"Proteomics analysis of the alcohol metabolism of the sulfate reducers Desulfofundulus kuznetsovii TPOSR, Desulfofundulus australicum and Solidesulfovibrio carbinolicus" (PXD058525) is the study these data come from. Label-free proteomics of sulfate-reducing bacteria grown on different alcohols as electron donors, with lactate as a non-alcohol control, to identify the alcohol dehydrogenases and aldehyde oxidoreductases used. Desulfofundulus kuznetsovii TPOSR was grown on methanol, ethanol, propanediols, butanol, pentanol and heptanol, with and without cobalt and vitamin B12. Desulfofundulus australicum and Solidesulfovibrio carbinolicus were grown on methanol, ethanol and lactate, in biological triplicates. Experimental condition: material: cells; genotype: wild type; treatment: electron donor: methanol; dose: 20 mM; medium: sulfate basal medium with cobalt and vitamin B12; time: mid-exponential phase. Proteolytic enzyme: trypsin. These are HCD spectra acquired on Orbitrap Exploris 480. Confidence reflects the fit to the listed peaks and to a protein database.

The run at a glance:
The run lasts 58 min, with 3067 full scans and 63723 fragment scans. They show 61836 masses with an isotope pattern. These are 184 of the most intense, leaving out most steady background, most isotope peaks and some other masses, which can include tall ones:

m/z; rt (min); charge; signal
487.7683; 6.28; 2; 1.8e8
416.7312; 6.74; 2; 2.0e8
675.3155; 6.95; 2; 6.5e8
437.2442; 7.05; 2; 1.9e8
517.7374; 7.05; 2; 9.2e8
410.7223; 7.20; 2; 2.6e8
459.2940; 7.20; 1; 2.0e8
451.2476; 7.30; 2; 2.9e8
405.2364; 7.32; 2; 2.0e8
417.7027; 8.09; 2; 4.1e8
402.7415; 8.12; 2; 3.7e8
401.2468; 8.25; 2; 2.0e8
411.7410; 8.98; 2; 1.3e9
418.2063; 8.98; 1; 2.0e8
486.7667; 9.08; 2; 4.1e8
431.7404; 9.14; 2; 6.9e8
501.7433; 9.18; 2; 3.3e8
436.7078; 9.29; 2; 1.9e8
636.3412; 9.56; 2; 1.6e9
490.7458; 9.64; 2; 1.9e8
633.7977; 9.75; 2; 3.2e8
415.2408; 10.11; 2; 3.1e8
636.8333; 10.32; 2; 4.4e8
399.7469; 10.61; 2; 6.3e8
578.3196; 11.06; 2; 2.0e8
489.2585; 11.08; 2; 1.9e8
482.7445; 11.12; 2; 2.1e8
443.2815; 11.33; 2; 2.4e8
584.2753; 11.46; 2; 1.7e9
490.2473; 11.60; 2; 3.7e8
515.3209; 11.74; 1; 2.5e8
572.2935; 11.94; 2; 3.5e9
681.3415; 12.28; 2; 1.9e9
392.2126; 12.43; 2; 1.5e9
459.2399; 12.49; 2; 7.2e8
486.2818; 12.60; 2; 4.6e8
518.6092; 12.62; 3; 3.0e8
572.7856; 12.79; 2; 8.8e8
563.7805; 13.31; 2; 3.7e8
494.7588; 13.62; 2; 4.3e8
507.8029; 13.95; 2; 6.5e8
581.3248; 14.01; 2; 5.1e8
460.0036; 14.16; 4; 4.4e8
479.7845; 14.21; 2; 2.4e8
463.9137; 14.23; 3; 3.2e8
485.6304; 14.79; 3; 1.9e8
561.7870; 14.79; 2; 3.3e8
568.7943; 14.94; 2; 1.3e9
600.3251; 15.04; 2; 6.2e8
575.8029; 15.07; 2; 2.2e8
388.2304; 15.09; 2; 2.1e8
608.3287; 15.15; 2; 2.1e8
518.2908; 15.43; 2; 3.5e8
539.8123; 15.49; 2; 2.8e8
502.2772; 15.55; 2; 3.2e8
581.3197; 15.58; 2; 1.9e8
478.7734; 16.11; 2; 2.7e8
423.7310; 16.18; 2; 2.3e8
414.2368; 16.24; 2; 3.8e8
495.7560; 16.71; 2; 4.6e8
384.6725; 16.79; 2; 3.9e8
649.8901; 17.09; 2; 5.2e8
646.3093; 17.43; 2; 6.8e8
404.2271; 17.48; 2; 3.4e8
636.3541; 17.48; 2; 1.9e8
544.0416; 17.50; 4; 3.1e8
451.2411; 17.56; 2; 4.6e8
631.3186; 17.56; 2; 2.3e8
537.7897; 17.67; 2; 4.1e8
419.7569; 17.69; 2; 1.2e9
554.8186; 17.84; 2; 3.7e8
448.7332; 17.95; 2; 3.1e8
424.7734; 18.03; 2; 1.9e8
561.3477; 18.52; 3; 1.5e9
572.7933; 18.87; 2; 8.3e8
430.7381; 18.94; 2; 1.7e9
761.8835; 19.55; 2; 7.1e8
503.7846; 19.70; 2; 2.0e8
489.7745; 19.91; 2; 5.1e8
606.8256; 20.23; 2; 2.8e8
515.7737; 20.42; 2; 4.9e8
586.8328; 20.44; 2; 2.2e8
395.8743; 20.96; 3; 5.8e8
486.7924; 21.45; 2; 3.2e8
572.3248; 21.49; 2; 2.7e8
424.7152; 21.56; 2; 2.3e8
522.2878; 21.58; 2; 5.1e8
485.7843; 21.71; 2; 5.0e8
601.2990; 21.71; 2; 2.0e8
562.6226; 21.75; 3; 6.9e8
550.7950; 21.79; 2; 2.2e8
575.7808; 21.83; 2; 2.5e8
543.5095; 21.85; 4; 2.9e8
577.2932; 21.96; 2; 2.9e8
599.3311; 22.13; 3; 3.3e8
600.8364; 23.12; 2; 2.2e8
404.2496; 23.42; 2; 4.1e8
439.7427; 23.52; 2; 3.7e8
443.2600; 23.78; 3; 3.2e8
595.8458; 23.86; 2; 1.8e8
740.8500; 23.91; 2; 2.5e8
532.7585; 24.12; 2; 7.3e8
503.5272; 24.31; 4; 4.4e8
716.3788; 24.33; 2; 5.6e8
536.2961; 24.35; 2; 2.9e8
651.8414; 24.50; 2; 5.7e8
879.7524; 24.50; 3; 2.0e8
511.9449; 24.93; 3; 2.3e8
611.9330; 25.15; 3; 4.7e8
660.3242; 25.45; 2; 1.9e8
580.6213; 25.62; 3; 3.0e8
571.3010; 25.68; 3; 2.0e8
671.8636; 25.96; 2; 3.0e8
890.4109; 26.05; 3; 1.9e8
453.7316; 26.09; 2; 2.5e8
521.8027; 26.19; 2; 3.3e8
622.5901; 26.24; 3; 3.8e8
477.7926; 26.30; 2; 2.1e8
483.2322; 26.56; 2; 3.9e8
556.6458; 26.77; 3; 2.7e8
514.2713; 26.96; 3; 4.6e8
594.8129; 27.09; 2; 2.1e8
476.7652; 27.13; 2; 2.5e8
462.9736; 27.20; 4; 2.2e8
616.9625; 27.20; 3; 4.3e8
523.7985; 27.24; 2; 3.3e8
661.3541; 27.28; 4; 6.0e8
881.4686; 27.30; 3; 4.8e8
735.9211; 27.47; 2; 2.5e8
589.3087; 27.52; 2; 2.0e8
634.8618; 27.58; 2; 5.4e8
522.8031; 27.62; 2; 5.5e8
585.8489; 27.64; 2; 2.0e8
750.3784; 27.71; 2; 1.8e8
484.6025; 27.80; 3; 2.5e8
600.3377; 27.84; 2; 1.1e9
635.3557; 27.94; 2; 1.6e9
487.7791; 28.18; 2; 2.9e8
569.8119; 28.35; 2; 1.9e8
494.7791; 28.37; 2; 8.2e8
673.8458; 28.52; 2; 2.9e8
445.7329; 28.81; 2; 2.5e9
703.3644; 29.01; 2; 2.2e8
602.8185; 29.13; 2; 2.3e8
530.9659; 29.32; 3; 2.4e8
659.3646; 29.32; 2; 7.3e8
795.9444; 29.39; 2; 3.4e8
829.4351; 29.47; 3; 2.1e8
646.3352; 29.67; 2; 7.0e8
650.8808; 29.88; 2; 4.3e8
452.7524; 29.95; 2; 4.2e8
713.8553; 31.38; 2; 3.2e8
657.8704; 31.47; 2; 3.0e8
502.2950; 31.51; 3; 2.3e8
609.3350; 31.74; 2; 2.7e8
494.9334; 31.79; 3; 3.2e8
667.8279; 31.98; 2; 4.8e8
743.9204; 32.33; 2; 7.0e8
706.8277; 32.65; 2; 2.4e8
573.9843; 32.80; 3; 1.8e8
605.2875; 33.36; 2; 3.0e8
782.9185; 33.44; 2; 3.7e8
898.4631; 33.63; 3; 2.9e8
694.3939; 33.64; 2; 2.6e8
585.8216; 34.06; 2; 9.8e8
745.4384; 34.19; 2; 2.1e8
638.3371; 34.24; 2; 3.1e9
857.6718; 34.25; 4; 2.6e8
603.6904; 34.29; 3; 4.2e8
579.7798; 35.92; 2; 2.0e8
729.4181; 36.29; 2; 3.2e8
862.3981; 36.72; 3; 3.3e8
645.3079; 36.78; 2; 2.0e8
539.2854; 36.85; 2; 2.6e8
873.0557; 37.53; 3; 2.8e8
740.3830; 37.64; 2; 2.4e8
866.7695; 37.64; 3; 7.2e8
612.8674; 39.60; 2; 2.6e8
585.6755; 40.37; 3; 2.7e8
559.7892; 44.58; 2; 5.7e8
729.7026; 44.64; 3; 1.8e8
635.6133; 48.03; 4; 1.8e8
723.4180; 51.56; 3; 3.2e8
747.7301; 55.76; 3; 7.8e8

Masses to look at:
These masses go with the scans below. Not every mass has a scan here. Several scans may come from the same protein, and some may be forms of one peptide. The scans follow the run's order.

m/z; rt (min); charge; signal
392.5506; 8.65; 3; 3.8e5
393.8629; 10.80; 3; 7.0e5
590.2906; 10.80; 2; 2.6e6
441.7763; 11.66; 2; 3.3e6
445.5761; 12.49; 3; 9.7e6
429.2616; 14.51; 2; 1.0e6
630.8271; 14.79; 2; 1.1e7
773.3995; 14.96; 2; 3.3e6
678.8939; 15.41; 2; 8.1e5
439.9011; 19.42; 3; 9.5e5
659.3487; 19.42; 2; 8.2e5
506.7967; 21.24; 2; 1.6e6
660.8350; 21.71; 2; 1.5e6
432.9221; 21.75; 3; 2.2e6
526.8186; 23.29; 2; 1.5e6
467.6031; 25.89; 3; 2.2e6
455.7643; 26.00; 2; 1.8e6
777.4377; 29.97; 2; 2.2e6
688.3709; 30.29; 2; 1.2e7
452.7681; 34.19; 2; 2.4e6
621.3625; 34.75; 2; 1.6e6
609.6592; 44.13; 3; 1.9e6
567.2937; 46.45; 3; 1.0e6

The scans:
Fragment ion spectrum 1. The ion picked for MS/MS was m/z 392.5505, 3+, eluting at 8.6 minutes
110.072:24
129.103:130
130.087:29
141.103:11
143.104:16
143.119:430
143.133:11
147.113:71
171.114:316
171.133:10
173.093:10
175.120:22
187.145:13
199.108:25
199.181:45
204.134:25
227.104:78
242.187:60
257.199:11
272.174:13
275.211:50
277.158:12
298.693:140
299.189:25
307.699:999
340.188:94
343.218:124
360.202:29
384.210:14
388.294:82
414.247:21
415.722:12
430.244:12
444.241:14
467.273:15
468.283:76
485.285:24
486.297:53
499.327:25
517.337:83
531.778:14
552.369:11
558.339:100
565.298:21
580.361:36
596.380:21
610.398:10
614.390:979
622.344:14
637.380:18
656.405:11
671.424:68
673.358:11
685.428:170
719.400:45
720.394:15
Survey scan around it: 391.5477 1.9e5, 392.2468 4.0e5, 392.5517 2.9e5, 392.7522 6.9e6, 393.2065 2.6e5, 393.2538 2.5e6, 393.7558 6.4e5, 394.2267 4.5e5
Suggested sequence: LTNQPHAPAAR, probability 0.90
From: ABC transporter ATP-binding protein (C3Y92_18820, A0A4P6HUK7, Solidesulfovibrio carbinolicus)
Marked peaks:
y(7): 719.400
y(7)^2+: 360.202
y(5): 485.285
immonium H: 110.072
y(1): 175.120
y(4): 414.247
y(10)^2+: 531.778
y(6): 622.344
a(2): 187.145
y(8)-17^2+: 415.722

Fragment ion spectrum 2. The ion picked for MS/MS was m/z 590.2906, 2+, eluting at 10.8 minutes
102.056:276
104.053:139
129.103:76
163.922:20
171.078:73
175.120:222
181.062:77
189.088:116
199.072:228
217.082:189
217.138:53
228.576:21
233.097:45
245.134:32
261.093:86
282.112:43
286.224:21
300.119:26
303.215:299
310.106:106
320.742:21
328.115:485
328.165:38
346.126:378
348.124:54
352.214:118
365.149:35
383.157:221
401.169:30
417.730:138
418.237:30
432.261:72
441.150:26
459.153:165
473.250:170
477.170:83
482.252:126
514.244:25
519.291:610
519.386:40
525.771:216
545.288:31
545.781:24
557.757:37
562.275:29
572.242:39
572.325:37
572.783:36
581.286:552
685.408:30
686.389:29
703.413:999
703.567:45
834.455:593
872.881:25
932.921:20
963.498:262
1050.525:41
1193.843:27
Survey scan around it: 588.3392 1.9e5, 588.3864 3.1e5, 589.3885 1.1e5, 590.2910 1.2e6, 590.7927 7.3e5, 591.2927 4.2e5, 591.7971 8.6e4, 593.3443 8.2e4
Suggested sequence: ESEMLASEKR, probability 0.99
From: Ribonuclease Y (rny, A0A4P6HP30, Solidesulfovibrio carbinolicus)
Marked peaks:
y(6): 703.413
y(4): 519.291
y(7): 834.455
p-18^2+: 581.286
b(3)-18: 328.115
b(3): 346.126
y(2): 303.215
a(1): 102.056
y(8): 963.498
b(2)-18: 199.072
y(1): 175.120
y(9)^2+: 525.771
b(2): 217.082
y(8)-18^2+: 473.250
b(4)-18: 459.153
immonium M: 104.053
y(7)^2+: 417.730
y(8)^2+: 482.252
y(6)^2+: 352.214
a(2): 189.088
int(EM): 261.093
b(4): 477.170
y(3): 432.261
int(SEM): 348.124
int(ML-28): 217.138
int(EM-28): 233.097
y(9): 1050.525
b(5)-18: 572.242
int(ML): 245.134
y(6)-18: 685.408
y(6)-17: 686.389

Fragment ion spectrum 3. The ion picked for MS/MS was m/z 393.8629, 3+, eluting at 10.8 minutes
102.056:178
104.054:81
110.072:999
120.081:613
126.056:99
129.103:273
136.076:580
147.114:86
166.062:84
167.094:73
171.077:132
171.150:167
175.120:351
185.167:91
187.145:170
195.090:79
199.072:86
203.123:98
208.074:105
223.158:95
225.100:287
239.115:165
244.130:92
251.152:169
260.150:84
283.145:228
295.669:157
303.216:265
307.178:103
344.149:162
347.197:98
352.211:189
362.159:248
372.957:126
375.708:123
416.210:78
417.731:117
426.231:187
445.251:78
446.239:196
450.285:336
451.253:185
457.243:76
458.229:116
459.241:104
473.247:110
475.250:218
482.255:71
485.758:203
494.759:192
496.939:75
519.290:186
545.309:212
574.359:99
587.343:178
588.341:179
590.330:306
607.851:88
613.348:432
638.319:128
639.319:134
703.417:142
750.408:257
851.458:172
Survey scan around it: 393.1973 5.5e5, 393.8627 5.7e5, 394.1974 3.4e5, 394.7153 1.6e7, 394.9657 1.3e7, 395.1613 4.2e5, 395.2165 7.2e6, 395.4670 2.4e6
Same neutral mass as scan 2, in a different charge state and at about the same time. Shared peaks include that scan's y(1), y(2), y(4), y(6), y(6)^2+, y(7)^2+ and y(8)^2+.
Suggested sequence: ESEMLASEKR, probability 0.99
From: Ribonuclease Y (rny, A0A4P6HP30, Solidesulfovibrio carbinolicus)
Marked peaks:
y(1): 175.120
y(5): 590.330
y(2): 303.216
y(6)^2+: 352.211
y(4): 519.290
a(1): 102.056
y(5)^2+: 295.669
y(6): 703.417
y(7)^2+: 417.731
y(8)-18^2+: 473.247
b(2)-18: 199.072
y(4)^2+: 260.150
immonium M: 104.054
y(8)^2+: 482.255
Another precursor seems to contribute: SHHLLHTHYFKR [z=4] - b(2) 225.100, b(3) 362.159, y(3) 450.285, y(4) 613.348, y(5) 750.408, y(6) 851.458

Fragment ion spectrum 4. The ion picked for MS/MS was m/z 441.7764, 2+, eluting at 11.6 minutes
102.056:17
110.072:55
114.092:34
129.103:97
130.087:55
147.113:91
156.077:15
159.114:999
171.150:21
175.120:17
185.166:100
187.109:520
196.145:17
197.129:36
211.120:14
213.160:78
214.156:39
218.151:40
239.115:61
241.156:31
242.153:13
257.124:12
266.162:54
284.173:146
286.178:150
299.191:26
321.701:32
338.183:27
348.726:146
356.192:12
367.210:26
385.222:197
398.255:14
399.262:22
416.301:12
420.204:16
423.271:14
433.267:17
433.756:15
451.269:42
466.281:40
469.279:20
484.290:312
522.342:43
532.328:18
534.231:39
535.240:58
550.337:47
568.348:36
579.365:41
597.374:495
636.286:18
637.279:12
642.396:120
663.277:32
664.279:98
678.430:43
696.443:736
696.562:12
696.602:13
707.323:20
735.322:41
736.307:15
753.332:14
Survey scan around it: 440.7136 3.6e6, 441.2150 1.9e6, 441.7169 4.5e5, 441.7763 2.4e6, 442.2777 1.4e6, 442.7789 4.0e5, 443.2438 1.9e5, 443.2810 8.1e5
Suggested sequence: SVVLVTHK, probability 0.99
From: ABC transporter ATP-binding protein (C3Y92_18820, A0A4P6HUK7, Solidesulfovibrio carbinolicus)
Marked peaks:
a(2): 159.114
y(6): 696.443
b(2): 187.109
y(5): 597.374
y(4): 484.290
y(3): 385.222
b(3): 286.178
y(2): 284.173
y(6)^2+: 348.726
int(VL-28): 185.166
y(1)-18: 129.103
y(1): 147.113
int(VL): 213.160
int(TH): 239.115
y(1)-17: 130.087
immonium H: 110.072
y(2)-18: 266.162
y(6)-18: 678.430
int(LVTH): 451.269
y(5)-18: 579.365
y(4)-18: 466.281
int(VTH): 338.183
y(3)-18: 367.210
y(5)^2+: 299.191
b(4): 399.262
p-17^2+: 433.267
int(TH-28): 211.120

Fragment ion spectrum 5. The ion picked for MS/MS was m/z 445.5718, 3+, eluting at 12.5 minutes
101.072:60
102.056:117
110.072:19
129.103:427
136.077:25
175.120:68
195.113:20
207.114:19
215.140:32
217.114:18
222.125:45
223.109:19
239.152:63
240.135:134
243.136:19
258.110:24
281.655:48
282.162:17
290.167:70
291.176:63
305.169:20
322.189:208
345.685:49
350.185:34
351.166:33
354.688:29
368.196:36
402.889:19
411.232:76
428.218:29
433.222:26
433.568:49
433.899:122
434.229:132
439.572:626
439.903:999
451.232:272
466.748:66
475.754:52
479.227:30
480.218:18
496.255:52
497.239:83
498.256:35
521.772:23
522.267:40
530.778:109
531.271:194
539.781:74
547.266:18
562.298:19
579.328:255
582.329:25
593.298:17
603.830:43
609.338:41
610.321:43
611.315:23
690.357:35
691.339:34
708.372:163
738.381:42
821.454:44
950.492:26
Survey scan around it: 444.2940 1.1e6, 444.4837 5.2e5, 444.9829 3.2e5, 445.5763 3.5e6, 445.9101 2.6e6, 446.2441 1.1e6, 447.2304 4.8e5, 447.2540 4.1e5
Suggested sequence: QKQELEKEFR, probability 0.90
From: Ribonuclease Y (rny, A0A4P6HP30, Solidesulfovibrio carbinolicus)
Marked peaks:
p-17^3+: 439.903
p-18^3+: 439.572
y(3): 451.232
y(4): 579.328
y(2): 322.189
y(8)-17^2+: 531.271
y(5): 708.372
b(2)-17: 240.135
b(7)-17^2+: 434.229
immonium E: 102.056
y(8)-18^2+: 530.778
b(4)-17: 497.239
y(6)^2+: 411.232
y(8)^2+: 539.781
y(4)^2+: 290.167
y(1): 175.120
y(7)-18^2+: 466.748
b(2)-18: 239.152
a(1): 101.072
y(7)^2+: 475.754
b(4)-18: 496.255
y(5)-18^2+: 345.685
y(4)-17^2+: 281.655
y(6): 821.454
b(5)-17: 610.321
y(9)^2+: 603.830
b(6)-18: 738.381
b(5)-18: 609.338
b(3)-17: 368.196
y(5)-18: 690.357
y(5)-17: 691.339
int(EL-28): 215.140
y(5)^2+: 354.688
y(3)-18: 433.222
y(7): 950.492
int(QE): 258.110
b(5)-18^2+: 305.169
int(EL): 243.136
y(4)-17: 562.298
y(9)^3+: 402.889
y(3)-18^2+: 217.114

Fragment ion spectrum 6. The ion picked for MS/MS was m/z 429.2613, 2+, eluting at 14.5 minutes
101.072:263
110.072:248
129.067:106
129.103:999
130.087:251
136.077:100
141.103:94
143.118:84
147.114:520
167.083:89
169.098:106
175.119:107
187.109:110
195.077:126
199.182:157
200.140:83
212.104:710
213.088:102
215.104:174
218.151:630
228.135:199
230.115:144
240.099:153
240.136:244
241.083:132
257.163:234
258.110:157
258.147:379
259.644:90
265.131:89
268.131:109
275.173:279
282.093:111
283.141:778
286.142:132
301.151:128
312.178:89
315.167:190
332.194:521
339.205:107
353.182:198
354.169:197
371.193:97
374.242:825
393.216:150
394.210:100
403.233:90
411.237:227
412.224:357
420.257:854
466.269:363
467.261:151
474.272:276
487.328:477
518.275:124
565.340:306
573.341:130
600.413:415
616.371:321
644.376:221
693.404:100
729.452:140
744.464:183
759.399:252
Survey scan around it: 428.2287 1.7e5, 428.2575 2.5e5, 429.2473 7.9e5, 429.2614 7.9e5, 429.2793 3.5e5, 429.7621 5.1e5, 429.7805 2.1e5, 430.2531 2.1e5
Suggested sequence: QELIVQK, probability 0.99
From: Ribonuclease Y (rny, A0A4P6HP30, Solidesulfovibrio carbinolicus)
Marked peaks:
y(1)-18: 129.103
p-18^2+: 420.257
y(3): 374.242
y(1): 147.114
y(4): 487.328
y(5): 600.413
y(2)-17: 258.147
b(4)-18: 466.269
b(5)-18: 565.340
y(2): 275.173
a(1): 101.072
y(1)-17: 130.087
y(2)-18: 257.163
b(3)-18: 353.182
b(3)-17: 354.169
b(2): 258.110
b(2)-18: 240.099
a(2): 230.115
y(6): 729.452
b(2)-17: 241.083
b(6)-18: 693.404
b(3): 371.193

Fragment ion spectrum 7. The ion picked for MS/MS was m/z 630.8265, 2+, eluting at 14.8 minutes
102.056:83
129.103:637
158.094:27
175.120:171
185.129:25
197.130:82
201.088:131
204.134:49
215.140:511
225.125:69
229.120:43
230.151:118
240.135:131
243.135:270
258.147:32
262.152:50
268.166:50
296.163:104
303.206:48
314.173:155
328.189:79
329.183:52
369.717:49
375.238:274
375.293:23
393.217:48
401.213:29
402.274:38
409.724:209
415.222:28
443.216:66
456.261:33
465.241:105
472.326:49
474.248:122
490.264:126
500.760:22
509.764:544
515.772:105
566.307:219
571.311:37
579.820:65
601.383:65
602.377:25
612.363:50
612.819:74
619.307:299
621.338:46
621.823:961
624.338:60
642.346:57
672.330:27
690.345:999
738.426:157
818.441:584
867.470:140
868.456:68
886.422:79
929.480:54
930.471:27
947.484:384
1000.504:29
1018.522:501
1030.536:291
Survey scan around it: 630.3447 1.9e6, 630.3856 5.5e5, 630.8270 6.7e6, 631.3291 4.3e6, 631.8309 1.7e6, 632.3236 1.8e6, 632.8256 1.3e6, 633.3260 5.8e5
Suggested sequence: ELAEKAEDLSR, probability 0.99
From: Ribonuclease Y (rny, A0A4P6HP30, Solidesulfovibrio carbinolicus)
Marked peaks:
y(6): 690.345
p-18^2+: 621.823
y(7): 818.441
y(9)^2+: 509.764
a(2): 215.140
y(9): 1018.522
y(8): 947.484
y(5): 619.307
y(3): 375.238
b(2): 243.135
y(10)^2+: 566.307
y(7)^2+: 409.724
y(1): 175.120
b(3): 314.173
int(EK-18): 240.135
int(AE): 201.088
y(4): 490.264
y(8)^2+: 474.248
int(EK-28): 230.151
y(8)-18^2+: 465.241
b(3)-18: 296.163
a(1): 102.056
b(8): 886.422
b(2)-18: 225.125
b(4): 443.216
b(6)-18: 624.338
b(6): 642.346
y(8)-18: 929.480
int(AEK): 329.183
y(2): 262.152
int(DL): 229.120
b(5): 571.311
int(EK): 258.147
y(9)-18: 1000.504
y(7)-17^2+: 401.213
a(4): 415.222
y(1)-17: 158.094
y(6)-18: 672.330
int(LA): 185.129
y(9)-18^2+: 500.760

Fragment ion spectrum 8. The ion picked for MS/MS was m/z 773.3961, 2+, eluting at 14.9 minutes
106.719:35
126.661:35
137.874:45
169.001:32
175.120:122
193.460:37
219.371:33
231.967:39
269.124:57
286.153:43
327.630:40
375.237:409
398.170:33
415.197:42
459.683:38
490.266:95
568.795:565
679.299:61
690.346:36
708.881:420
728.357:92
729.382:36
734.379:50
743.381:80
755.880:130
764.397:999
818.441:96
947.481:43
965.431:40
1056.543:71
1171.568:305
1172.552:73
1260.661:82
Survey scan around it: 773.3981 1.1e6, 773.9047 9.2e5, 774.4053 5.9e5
Compared with scan 7, the neutral mass is about 285.14 Da heavier. Shared peaks include scan 7's y(1), y(3), y(4), y(6), y(7) and y(8). Shifted by that mass, divided by the ion's charge: scan 7's b(4) to 728.357 (b(6) here), b(8) to 1171.568 (b(10) here), y(10)^2+ to 708.881 (y(12)^2+ here).
Suggested sequence: ERELAEKAEDLSR, probability 0.90
From: Ribonuclease Y (rny, A0A4P6HP30, Solidesulfovibrio carbinolicus)
Marked peaks:
p-18^2+: 764.397
y(12)^2+: 708.881
y(3): 375.237
b(10): 1171.568
y(1): 175.120
y(7): 818.441
y(4): 490.266
b(6): 728.357
y(11): 1260.661
b(9): 1056.543
b(2)-17: 269.124
b(2): 286.153
y(8): 947.481
b(3): 415.197
y(6): 690.346
b(3)-17: 398.170

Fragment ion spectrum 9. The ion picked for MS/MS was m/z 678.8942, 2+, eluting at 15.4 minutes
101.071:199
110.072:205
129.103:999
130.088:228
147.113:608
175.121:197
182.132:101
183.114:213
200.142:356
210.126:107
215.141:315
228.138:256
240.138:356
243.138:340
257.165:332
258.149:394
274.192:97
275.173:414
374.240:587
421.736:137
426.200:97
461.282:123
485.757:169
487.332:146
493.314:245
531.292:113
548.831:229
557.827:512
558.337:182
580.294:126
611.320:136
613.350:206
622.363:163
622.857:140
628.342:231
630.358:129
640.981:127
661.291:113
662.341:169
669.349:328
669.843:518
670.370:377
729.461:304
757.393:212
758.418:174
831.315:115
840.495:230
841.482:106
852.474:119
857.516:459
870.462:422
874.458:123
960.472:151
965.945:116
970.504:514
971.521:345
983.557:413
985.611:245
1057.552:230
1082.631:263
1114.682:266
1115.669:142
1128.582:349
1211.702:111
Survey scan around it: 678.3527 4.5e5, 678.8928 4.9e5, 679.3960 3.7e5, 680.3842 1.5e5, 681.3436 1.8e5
Compared with scan 6, the neutral mass is about 499.27 Da heavier. Recurring here: scan 6's y(1), y(2), y(3), y(4) and y(6). Moved by the same mass: that scan's b(2) to 757.393 (b(6) here), b(3) to 870.462 (b(7) here).
Suggested sequence: LEEKQELIVQK, probability 0.99
From: Ribonuclease Y (rny, A0A4P6HP30, Solidesulfovibrio carbinolicus)
Marked peaks:
y(1)-18: 129.103
y(1): 147.113
y(3): 374.240
y(9)^2+: 557.827
y(7): 857.516
b(7): 870.462
y(2): 275.173
b(8): 983.557
y(2)-17: 258.149
p-17^2+: 670.370
int(VQ-28): 200.142
b(2): 243.138
y(2)-18: 257.165
a(2): 215.141
y(6): 729.461
b(9): 1082.631
int(VQ): 228.138
y(8)^2+: 493.314
y(8): 985.611
b(5): 628.342
y(7)-17: 840.495
y(9)-18^2+: 548.831
y(1)-17: 130.088
b(6): 757.393
y(10)-18^2+: 613.350
immonium Q: 101.071
y(10)^2+: 622.363
y(4): 487.332
b(5)-17: 611.320

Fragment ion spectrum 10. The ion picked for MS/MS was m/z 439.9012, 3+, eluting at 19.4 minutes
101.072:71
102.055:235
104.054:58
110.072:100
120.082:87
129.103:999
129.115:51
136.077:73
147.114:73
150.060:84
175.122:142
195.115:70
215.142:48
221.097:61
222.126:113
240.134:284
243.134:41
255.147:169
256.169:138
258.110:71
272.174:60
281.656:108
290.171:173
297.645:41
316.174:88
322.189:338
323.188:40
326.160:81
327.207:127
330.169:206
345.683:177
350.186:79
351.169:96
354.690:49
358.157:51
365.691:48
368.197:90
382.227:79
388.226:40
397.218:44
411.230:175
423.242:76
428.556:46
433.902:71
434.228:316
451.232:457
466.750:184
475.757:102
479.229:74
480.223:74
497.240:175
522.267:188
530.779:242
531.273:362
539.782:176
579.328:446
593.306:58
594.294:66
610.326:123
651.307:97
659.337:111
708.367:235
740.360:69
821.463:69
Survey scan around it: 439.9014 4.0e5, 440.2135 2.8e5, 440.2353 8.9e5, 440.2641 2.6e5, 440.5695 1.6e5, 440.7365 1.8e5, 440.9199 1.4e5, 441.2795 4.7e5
Relative to scan 5, the neutral mass is about 17.01 Da lighter. The peaks in common include that scan's y(4), y(4)^2+, y(5), y(5)^2+, y(6), y(6)^2+, y(7)^2+ and y(8)^2+.
Suggested sequence: (pyro)-QKQELEKEFR, probability 0.99
From: Ribonuclease Y (rny, A0A4P6HP30, Solidesulfovibrio carbinolicus)
Marked peaks:
y(3): 451.232
y(4): 579.328
y(8)-17^2+: 531.273
y(2): 322.189
b(7)^2+: 434.228
b(2): 240.134
y(8)-18^2+: 530.779
y(5): 708.367
immonium E: 102.055
y(7)-18^2+: 466.750
y(5)-18^2+: 345.683
y(8)^2+: 539.782
y(6)^2+: 411.230
b(4): 497.240
y(4)^2+: 290.171
y(1): 175.122
b(5): 610.326
b(2)-18: 222.126
y(4)-17^2+: 281.656
y(7)^2+: 475.757
b(3)-17: 351.169
b(3): 368.197
immonium F: 120.082
b(3)-18: 350.186
b(4)-18: 479.229
int(QE): 258.110
p-18^3+: 433.902
immonium Q: 101.072
y(6): 821.463
b(5)-17: 593.306
immonium R: 129.115
y(5)^2+: 354.690
int(EL-28): 215.142
int(EL): 243.134

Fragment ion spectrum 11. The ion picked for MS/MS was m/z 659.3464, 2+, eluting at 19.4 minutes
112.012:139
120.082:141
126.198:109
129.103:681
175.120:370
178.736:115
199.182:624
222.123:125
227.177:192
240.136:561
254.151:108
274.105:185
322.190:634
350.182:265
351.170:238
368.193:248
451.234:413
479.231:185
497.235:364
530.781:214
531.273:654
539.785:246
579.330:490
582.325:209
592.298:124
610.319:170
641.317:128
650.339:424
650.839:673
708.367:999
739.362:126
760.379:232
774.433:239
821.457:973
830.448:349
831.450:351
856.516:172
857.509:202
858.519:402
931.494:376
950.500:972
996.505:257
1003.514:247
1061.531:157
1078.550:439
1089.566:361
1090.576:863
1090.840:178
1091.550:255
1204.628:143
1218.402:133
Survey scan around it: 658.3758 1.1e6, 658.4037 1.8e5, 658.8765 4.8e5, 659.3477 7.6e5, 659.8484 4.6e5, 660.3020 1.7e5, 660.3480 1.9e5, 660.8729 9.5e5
Same neutral mass as scan 10, in a different charge state and at about the same time. The peaks in common include scan 10's b(5), y(1), y(2), y(3), y(4), y(5), y(6) and y(8)^2+.
Suggested sequence: (pyro)-QKQELEKEFR, probability 0.99
From: Ribonuclease Y (rny, A0A4P6HP30, Solidesulfovibrio carbinolicus)
Marked peaks:
y(5): 708.367
y(6): 821.457
y(7): 950.500
p-17^2+: 650.839
y(8)-17^2+: 531.273
y(2): 322.190
b(2): 240.136
y(4): 579.330
y(8): 1078.550
p-18^2+: 650.339
y(3): 451.234
y(1): 175.120
b(4): 497.235
b(3)-18: 350.182
b(8): 996.505
b(3): 368.193
y(8)^2+: 539.785
b(3)-17: 351.170
y(8)-18^2+: 530.781
a(5): 582.325
b(4)-18: 479.231
b(5): 610.319
y(8)-17: 1061.531
immonium F: 120.082
b(6): 739.362
b(2)-18: 222.123
b(5)-18: 592.298

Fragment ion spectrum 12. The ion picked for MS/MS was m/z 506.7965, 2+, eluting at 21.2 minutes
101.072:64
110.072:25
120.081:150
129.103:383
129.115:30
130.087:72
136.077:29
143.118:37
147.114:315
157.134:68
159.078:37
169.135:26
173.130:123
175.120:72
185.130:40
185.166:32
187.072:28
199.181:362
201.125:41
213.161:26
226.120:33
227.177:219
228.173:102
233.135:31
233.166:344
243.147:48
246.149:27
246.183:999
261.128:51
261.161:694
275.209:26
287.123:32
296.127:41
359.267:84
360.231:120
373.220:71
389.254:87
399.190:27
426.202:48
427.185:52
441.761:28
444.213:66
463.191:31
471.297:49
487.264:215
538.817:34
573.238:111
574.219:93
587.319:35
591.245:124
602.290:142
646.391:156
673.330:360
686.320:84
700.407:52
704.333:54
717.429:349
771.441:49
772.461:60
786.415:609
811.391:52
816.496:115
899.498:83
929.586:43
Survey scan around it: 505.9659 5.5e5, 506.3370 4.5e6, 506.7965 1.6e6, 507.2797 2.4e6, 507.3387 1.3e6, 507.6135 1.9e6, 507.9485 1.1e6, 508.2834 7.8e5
Suggested sequence: LLLADNPTR, probability 0.99
From: ABC transporter ATP-binding protein (C3Y92_18820, A0A4P6HUK7, Solidesulfovibrio carbinolicus)
Marked peaks:
y(7): 786.415
a(2): 199.181
y(6): 673.330
b(2): 227.177
y(4): 487.264
y(5): 602.290
y(8): 899.498
y(1): 175.120
y(3): 373.220
immonium R: 129.115
Another precursor seems to contribute: QSDLM(ox)IVAGTVNKK [z=3] - y(1) 147.114, y(2) 275.209, y(3) 389.254, b(4) 444.213, b(5) 591.245, y(6) 646.391, b(6) 704.333, y(7) 717.429, y(8) 816.496, y(9) 929.586

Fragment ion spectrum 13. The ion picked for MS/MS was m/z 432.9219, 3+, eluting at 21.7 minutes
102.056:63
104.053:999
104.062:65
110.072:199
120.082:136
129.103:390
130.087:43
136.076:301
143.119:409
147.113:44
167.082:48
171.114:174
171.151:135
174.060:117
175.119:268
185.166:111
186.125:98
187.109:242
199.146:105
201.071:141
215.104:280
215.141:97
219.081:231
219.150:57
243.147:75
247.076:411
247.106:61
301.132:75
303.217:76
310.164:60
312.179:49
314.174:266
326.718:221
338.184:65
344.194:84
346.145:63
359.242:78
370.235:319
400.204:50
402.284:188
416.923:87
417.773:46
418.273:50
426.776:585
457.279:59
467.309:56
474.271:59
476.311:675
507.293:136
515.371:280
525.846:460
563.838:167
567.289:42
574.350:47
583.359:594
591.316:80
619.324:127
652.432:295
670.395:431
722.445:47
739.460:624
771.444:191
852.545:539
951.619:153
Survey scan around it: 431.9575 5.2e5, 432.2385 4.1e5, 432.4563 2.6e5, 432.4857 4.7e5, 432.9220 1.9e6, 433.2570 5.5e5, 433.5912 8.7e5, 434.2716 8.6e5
Suggested sequence: MDVVLSHIVKR, probability 0.99
From: ABC transporter ATP-binding protein (C3Y92_18820, A0A4P6HUK7, Solidesulfovibrio carbinolicus)
Marked peaks:
immonium M: 104.053
y(8)^2+: 476.311
y(6): 739.460
y(10)^2+: 583.359
y(7)^2+: 426.776
y(7): 852.545
y(9)^2+: 525.846
b(2): 247.076
y(6)^2+: 370.235
y(5): 652.432
y(4): 515.371
int(DV): 215.104
y(1): 175.119
int(DVV): 314.174
int(DV-28): 187.109
a(2): 219.081
y(5)^2+: 326.718
immonium H: 110.072
y(3): 402.284
y(8): 951.619
int(VV-28): 171.151
int(VV): 199.146
y(2): 303.217
int(LSH): 338.184
b(3): 346.145
y(8)-18^2+: 467.309
y(10)-18^2+: 574.350
y(7)-18^2+: 417.773

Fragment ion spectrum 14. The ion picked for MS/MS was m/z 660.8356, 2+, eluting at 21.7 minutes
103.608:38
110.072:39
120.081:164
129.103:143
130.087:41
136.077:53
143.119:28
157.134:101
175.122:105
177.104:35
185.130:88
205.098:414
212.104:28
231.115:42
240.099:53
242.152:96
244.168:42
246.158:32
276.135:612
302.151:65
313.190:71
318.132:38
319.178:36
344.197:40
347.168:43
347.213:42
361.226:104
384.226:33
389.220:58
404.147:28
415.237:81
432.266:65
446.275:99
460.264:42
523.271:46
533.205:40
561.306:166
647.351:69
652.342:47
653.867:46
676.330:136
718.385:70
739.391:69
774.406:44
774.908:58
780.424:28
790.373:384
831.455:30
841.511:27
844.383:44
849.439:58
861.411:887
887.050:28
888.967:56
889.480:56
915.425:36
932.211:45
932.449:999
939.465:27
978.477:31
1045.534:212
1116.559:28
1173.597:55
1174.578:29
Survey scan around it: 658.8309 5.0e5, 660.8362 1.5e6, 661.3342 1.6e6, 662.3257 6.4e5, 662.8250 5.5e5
Suggested sequence: FGALAANDDVTAR, probability 0.99
From: ABC transporter ATP-binding protein (C3Y92_18820, A0A4P6HUK7, Solidesulfovibrio carbinolicus)
Marked peaks:
y(9): 932.449
y(8): 861.411
b(3): 276.135
b(2): 205.098
y(7): 790.373
y(10): 1045.534
y(5): 561.306
immonium F: 120.081
y(6): 676.330
y(1): 175.122
a(4): 361.226
int(AL-28): 157.134
y(4): 446.275
int(GAL): 242.152
int(AL): 185.130
int(GALA): 313.190
b(4): 389.220
y(12): 1173.597
y(10)^2+: 523.271
y(8)-17: 844.383
y(9)-17: 915.425
a(2): 177.104
y(2): 246.158

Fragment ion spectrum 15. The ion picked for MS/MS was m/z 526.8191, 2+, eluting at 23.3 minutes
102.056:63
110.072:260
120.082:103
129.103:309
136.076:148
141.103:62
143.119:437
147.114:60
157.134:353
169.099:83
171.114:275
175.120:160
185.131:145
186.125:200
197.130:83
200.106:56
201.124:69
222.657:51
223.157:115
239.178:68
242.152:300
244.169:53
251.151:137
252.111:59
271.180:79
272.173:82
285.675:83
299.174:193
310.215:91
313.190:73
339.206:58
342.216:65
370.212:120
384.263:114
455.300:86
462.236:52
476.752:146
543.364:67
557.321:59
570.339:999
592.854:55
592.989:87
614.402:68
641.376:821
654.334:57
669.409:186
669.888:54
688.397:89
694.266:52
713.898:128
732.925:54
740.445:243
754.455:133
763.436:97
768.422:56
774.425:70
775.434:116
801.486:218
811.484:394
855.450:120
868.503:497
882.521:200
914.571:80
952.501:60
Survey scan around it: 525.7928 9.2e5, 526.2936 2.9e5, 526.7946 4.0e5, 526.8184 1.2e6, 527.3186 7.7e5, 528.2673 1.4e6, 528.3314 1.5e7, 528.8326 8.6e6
Suggested sequence: GLAGIAPAVAGR, probability 0.90
From: ABC transporter ATP-binding protein (C3Y92_18820, A0A4P6HUK7, Solidesulfovibrio carbinolicus)
Marked peaks:
y(6): 570.339
y(7): 641.376
a(2): 143.119
y(9): 811.484
int(LA-28): 157.134
b(3): 242.152
b(2): 171.114
y(10): 882.521
b(4): 299.174
y(1): 175.120
int(LA): 185.131
y(8): 754.455
y(6)^2+: 285.675
int(AP): 169.099
a(4): 271.180
int(AGIA): 313.190
int(AP-28): 141.103
int(GIAP): 339.206

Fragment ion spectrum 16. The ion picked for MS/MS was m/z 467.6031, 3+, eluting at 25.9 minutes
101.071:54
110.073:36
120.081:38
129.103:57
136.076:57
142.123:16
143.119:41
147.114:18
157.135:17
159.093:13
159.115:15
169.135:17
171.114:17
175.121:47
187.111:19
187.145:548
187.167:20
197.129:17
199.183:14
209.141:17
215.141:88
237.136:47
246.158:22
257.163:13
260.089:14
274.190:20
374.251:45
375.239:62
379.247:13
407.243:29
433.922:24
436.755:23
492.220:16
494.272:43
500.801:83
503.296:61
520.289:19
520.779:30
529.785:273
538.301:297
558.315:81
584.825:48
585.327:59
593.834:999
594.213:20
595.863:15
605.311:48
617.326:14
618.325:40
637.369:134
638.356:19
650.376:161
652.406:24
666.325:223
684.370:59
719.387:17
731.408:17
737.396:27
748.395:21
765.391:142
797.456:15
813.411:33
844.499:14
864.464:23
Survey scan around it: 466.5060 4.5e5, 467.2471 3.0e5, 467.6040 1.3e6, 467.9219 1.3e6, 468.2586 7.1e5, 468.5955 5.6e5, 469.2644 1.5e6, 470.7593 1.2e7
Suggested sequence: TLADRILDEARK, probability 0.99
From: Ribonuclease Y (rny, A0A4P6HP30, Solidesulfovibrio carbinolicus)
Marked peaks:
y(10)^2+: 593.834
a(2): 187.145
y(11)^2+: 650.376
b(2): 215.141
y(8)^2+: 500.801
y(9)^2+: 558.315
y(4): 503.296
y(10)-18^2+ iso1: 585.327
y(1)-18: 129.103
y(10)-18^2+: 584.825
y(3): 374.251
y(5): 618.325
y(11)^3+: 433.922
y(1): 147.114
y(6): 731.408
b(2)-18: 197.129
y(7): 844.499
Another precursor seems to contribute: HVGLSGDVVYTVR [z=3] - y(1) 175.121, b(2) 237.136, y(2) 274.190, y(3) 375.239, b(4) 407.243, b(5) 494.272, y(4) 538.301, y(5) 637.369, b(7) 666.325, b(8) 765.391, b(9) 864.464

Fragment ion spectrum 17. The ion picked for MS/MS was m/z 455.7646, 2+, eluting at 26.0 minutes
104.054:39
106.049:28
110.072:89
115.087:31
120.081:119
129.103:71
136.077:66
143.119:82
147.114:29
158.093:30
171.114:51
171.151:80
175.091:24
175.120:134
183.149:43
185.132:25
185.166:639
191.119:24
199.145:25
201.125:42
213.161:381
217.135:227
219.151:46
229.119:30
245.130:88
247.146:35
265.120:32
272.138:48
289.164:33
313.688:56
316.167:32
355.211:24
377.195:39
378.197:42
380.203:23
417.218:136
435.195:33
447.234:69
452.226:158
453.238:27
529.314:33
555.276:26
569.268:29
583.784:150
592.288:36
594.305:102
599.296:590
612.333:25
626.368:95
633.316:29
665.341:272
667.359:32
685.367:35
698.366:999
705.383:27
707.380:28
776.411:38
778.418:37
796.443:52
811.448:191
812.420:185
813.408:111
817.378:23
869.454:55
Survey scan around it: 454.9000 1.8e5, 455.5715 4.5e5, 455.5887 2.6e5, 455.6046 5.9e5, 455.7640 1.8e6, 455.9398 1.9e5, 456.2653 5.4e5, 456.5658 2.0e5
Suggested sequence: VLVFYNR, probability 0.99
From: ABC transporter ATP-binding protein (C3Y92_18820, A0A4P6HUK7, Solidesulfovibrio carbinolicus)
Marked peaks:
y(5): 698.366
a(2): 185.166
y(4): 599.296
b(2): 213.161
y(6): 811.448
y(3): 452.226
y(1): 175.120
immonium F: 120.081
immonium Y: 136.077
y(2)-17: 272.138
int(VF-28): 219.151
int(VF): 247.146
y(2): 289.164
y(1)-17: 158.093

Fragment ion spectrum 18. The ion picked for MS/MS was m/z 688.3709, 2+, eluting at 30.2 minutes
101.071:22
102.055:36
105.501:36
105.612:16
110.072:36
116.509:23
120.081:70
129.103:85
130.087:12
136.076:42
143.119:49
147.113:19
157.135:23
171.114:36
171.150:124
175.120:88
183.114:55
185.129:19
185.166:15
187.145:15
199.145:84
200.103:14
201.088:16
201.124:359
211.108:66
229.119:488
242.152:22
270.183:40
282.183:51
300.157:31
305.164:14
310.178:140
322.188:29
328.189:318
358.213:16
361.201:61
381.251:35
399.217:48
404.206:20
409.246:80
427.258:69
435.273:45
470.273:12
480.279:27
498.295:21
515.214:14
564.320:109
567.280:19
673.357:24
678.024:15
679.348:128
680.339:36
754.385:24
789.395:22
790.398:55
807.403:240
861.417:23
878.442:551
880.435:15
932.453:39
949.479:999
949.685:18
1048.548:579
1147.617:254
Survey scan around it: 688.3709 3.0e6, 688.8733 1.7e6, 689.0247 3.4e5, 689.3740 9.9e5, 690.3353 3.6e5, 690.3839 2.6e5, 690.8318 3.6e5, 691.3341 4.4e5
Suggested sequence: EVVVAAQDELFR, probability 0.99
From: Ribonuclease Y (rny, A0A4P6HP30, Solidesulfovibrio carbinolicus)
Marked peaks:
y(8): 949.479
y(9): 1048.548
y(7): 878.442
b(2): 229.119
a(2): 201.124
b(3): 328.189
y(10): 1147.617
y(6): 807.403
b(3)-18: 310.178
y(5): 679.348
int(VV-28): 171.150
y(4): 564.320
y(1): 175.120
int(VV): 199.145
b(4)-18: 409.246
immonium F: 120.081
b(4): 427.258
b(2)-18: 211.108
int(VA-28): 143.119
y(3): 435.273
int(VVA): 270.183
y(8)-17: 932.453
a(1): 102.055
int(VA): 171.114
y(2): 322.188
y(7)-17: 861.417
immonium Q: 101.071
int(VAA): 242.152
y(6)-18: 789.395
b(5): 498.295
y(6)^2+: 404.206
int(AQ): 200.103
y(2)-17: 305.164

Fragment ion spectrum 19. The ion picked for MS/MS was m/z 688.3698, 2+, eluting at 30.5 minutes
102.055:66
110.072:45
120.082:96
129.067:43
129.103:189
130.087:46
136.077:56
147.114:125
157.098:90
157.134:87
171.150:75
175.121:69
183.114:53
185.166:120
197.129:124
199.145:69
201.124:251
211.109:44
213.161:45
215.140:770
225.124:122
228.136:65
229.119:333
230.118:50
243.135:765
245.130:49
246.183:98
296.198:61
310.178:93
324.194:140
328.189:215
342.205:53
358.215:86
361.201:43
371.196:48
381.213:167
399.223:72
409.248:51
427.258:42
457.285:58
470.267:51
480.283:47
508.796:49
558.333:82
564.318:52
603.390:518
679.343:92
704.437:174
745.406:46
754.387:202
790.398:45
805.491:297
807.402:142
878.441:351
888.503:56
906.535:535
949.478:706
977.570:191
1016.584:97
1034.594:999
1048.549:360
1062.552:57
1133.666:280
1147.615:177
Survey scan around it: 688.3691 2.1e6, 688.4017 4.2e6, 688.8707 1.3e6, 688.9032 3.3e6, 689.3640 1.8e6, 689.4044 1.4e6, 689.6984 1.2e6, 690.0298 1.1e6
Same precursor as scan 18 and at about the same time. The peaks in common include that scan's y(1), y(4), y(5), y(6), y(7), y(8), y(9) and y(10).
Suggested sequence: EVVVAAQDELFR, probability 0.99
From: Ribonuclease Y (rny, A0A4P6HP30, Solidesulfovibrio carbinolicus)
Marked peaks:
y(8): 949.478
y(9): 1048.549
y(7): 878.441
b(2): 229.119
a(2): 201.124
b(3): 328.189
y(10): 1147.615
y(6): 807.402
immonium F: 120.082
b(3)-18: 310.178
y(5): 679.343
y(1): 175.121
a(1): 102.055
y(4): 564.318
b(4)-18: 409.248
b(5)-18: 480.283
b(2)-18: 211.109
b(4): 427.258
Another precursor seems to contribute: ELVGATTTPFIVK [z=2] - y(1) 147.114, b(2) 243.135, y(2) 246.183, b(3) 342.205, b(4) 399.223, b(5) 470.267, y(5) 603.390, y(6) 704.437, y(7) 805.491, y(8) 906.535, y(9) 977.570, y(10) 1034.594, y(11) 1133.666

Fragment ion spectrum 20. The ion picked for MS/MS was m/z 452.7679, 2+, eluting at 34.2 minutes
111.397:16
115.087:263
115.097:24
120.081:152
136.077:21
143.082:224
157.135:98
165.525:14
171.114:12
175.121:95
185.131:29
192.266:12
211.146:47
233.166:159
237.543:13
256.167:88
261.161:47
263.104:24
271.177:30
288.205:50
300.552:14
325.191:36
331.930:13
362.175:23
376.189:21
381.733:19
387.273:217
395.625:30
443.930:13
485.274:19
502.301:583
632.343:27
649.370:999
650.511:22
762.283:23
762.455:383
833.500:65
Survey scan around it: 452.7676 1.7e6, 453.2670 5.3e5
Suggested sequence: AALFDVLR, probability 0.99
From: ABC transporter ATP-binding protein (C3Y92_18820, A0A4P6HUK7, Solidesulfovibrio carbinolicus)
Marked peaks:
y(5): 649.370
y(4): 502.301
y(6): 762.455
a(2): 115.087
b(2): 143.082
y(3): 387.273
int(LF-28): 233.166
immonium F: 120.081
int(AL-28): 157.135
y(1): 175.121
b(3): 256.167
y(7): 833.500
y(2): 288.205
int(LF): 261.161
y(5)^2+: 325.191
y(2)-17: 271.177
int(AL): 185.131
y(5)-17: 632.343
int(FD): 263.104
int(FDV): 362.175
int(LFD): 376.189
y(4)-17: 485.274
y(6)^2+: 381.733

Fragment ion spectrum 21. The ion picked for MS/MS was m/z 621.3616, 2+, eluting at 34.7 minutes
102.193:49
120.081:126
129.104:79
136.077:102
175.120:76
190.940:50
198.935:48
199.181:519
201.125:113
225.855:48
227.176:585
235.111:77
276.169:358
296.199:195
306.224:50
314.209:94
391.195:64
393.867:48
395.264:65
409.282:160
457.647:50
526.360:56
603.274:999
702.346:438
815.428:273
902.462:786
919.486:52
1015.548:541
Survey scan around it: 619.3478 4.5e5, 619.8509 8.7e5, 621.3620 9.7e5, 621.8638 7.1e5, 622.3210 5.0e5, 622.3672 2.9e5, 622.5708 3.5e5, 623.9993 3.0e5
Suggested sequence: LLLSLVPDDTR, probability 0.99
From: ABC transporter ATP-binding protein (C3Y92_18820, A0A4P6HUK7, Solidesulfovibrio carbinolicus)
Marked peaks:
y(5): 603.274
y(8): 902.462
b(2): 227.176
y(9): 1015.548
a(2): 199.181
y(6): 702.346
y(2): 276.169
y(7): 815.428
int(LLS-18): 296.199
b(4)-18: 409.282
int(LS): 201.125
int(LLS): 314.209
y(1): 175.120
y(3): 391.195

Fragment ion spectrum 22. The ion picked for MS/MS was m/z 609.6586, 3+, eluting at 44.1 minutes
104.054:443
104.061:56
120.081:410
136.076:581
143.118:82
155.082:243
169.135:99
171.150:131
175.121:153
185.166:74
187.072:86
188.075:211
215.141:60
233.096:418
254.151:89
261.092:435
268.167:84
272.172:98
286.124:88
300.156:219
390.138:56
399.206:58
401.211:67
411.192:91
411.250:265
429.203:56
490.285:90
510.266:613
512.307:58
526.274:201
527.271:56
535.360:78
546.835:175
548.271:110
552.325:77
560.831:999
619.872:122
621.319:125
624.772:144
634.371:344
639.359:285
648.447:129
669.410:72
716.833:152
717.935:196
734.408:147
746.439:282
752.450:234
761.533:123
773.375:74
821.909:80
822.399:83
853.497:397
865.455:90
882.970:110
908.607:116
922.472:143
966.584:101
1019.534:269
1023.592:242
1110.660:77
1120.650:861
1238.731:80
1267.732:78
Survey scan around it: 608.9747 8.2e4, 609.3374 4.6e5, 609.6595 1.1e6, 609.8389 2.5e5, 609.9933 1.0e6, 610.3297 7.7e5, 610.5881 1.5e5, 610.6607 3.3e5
Suggested sequence: MEEGLFPGLTLLDHVR, probability 0.99
From: ABC transporter ATP-binding protein (C3Y92_18820, A0A4P6HUK7, Solidesulfovibrio carbinolicus)
Marked peaks:
y(10)^2+: 560.831
y(10): 1120.650
immonium M: 104.054
b(2): 261.092
a(2): 233.096
immonium F: 120.081
y(7): 853.497
y(11)^2+: 634.371
y(5): 639.359
y(3): 411.250
int(PG): 155.082
y(9): 1023.592
y(6): 752.450
int(EGL): 300.156
y(4): 526.274
y(1): 175.121
y(8): 966.584
int(EG): 187.072
int(PGL): 268.167
y(11): 1267.732
y(10)-17^2+: 552.325
int(LT): 215.141
y(9)^2+: 512.307
int(EEGL): 429.203
b(3): 390.138

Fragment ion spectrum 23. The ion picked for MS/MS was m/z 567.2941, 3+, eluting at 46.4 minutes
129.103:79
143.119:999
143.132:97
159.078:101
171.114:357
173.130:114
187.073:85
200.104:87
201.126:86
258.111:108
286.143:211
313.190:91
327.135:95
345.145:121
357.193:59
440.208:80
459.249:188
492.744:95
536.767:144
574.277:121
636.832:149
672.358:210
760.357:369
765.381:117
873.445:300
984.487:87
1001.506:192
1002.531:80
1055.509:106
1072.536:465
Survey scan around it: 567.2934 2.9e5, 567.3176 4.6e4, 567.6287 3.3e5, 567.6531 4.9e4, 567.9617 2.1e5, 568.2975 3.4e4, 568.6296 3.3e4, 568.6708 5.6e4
Suggested sequence: GLDAASIAQIWDHFR, probability 0.99
From: ABC transporter ATP-binding protein (C3Y92_18820, A0A4P6HUK7, Solidesulfovibrio carbinolicus)
Marked peaks:
a(2): 143.119
y(8): 1072.536
y(5): 760.357
b(2): 171.114
y(6): 873.445
b(3): 286.143
y(11)^2+: 672.358
y(7): 1001.506
y(3): 459.249
y(10)^2+: 636.832
y(8)^2+: 536.767
y(4): 574.277
int(DAAS): 345.145
y(13)^2+: 765.381
int(SI-28): 173.130
int(DAA): 258.111
y(8)-17: 1055.509
int(AS): 159.078
y(7)-17^2+: 492.744
int(IAQ): 313.190
int(AQ): 200.104
y(7)-17: 984.487
int(SI): 201.126
int(DA): 187.073

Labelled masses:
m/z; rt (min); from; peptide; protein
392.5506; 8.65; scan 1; LTNQPHAPAAR; ABC transporter ATP-binding protein (A0A4P6HUK7)
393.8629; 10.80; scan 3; ESEMLASEKR; rny
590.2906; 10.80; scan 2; ESEMLASEKR; rny
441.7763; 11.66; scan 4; SVVLVTHK; ABC transporter ATP-binding protein (A0A4P6HUK7)
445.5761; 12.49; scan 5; QKQELEKEFR; rny
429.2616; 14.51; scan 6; QELIVQK; rny
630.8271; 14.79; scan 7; ELAEKAEDLSR; rny
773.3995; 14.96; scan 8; ERELAEKAEDLSR; rny
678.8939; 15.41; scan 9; LEEKQELIVQK; rny
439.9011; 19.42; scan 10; (pyro)-QKQELEKEFR; rny
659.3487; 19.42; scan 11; (pyro)-QKQELEKEFR; rny
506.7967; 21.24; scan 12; LLLADNPTR; ABC transporter ATP-binding protein (A0A4P6HUK7)
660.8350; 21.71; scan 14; FGALAANDDVTAR; ABC transporter ATP-binding protein (A0A4P6HUK7)
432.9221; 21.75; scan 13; MDVVLSHIVKR; ABC transporter ATP-binding protein (A0A4P6HUK7)
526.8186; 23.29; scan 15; GLAGIAPAVAGR; ABC transporter ATP-binding protein (A0A4P6HUK7)
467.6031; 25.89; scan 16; TLADRILDEARK; rny
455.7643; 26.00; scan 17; VLVFYNR; ABC transporter ATP-binding protein (A0A4P6HUK7)
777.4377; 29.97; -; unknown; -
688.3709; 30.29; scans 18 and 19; EVVVAAQDELFR; rny
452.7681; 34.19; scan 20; AALFDVLR; ABC transporter ATP-binding protein (A0A4P6HUK7)
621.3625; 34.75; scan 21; LLLSLVPDDTR; ABC transporter ATP-binding protein (A0A4P6HUK7)
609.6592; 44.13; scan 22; MEEGLFPGLTLLDHVR; ABC transporter ATP-binding protein (A0A4P6HUK7)
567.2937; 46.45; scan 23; GLDAASIAQIWDHFR; ABC transporter ATP-binding protein (A0A4P6HUK7)

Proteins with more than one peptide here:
- Scans 1, 4, 12, 13, 14, 15, 17, 20, 21, 22 and 23: 11 peptides of ABC transporter ATP-binding protein (C3Y92_18820, A0A4P6HUK7, Solidesulfovibrio carbinolicus). These scans cover residues 1-24, 171-178, 187-194, 297-308, 337-352, 376-386, 395-429 and 455-461 of its 492 residues.
- Scans 2, 3, 5, 6, 7, 8, 9, 10, 11, 16, 18 and 19: 8 peptides of Ribonuclease Y (rny, A0A4P6HP30, Solidesulfovibrio carbinolicus). These scans cover residues 37-48, 56-77, 97-117 and 122-134 of its 519 residues.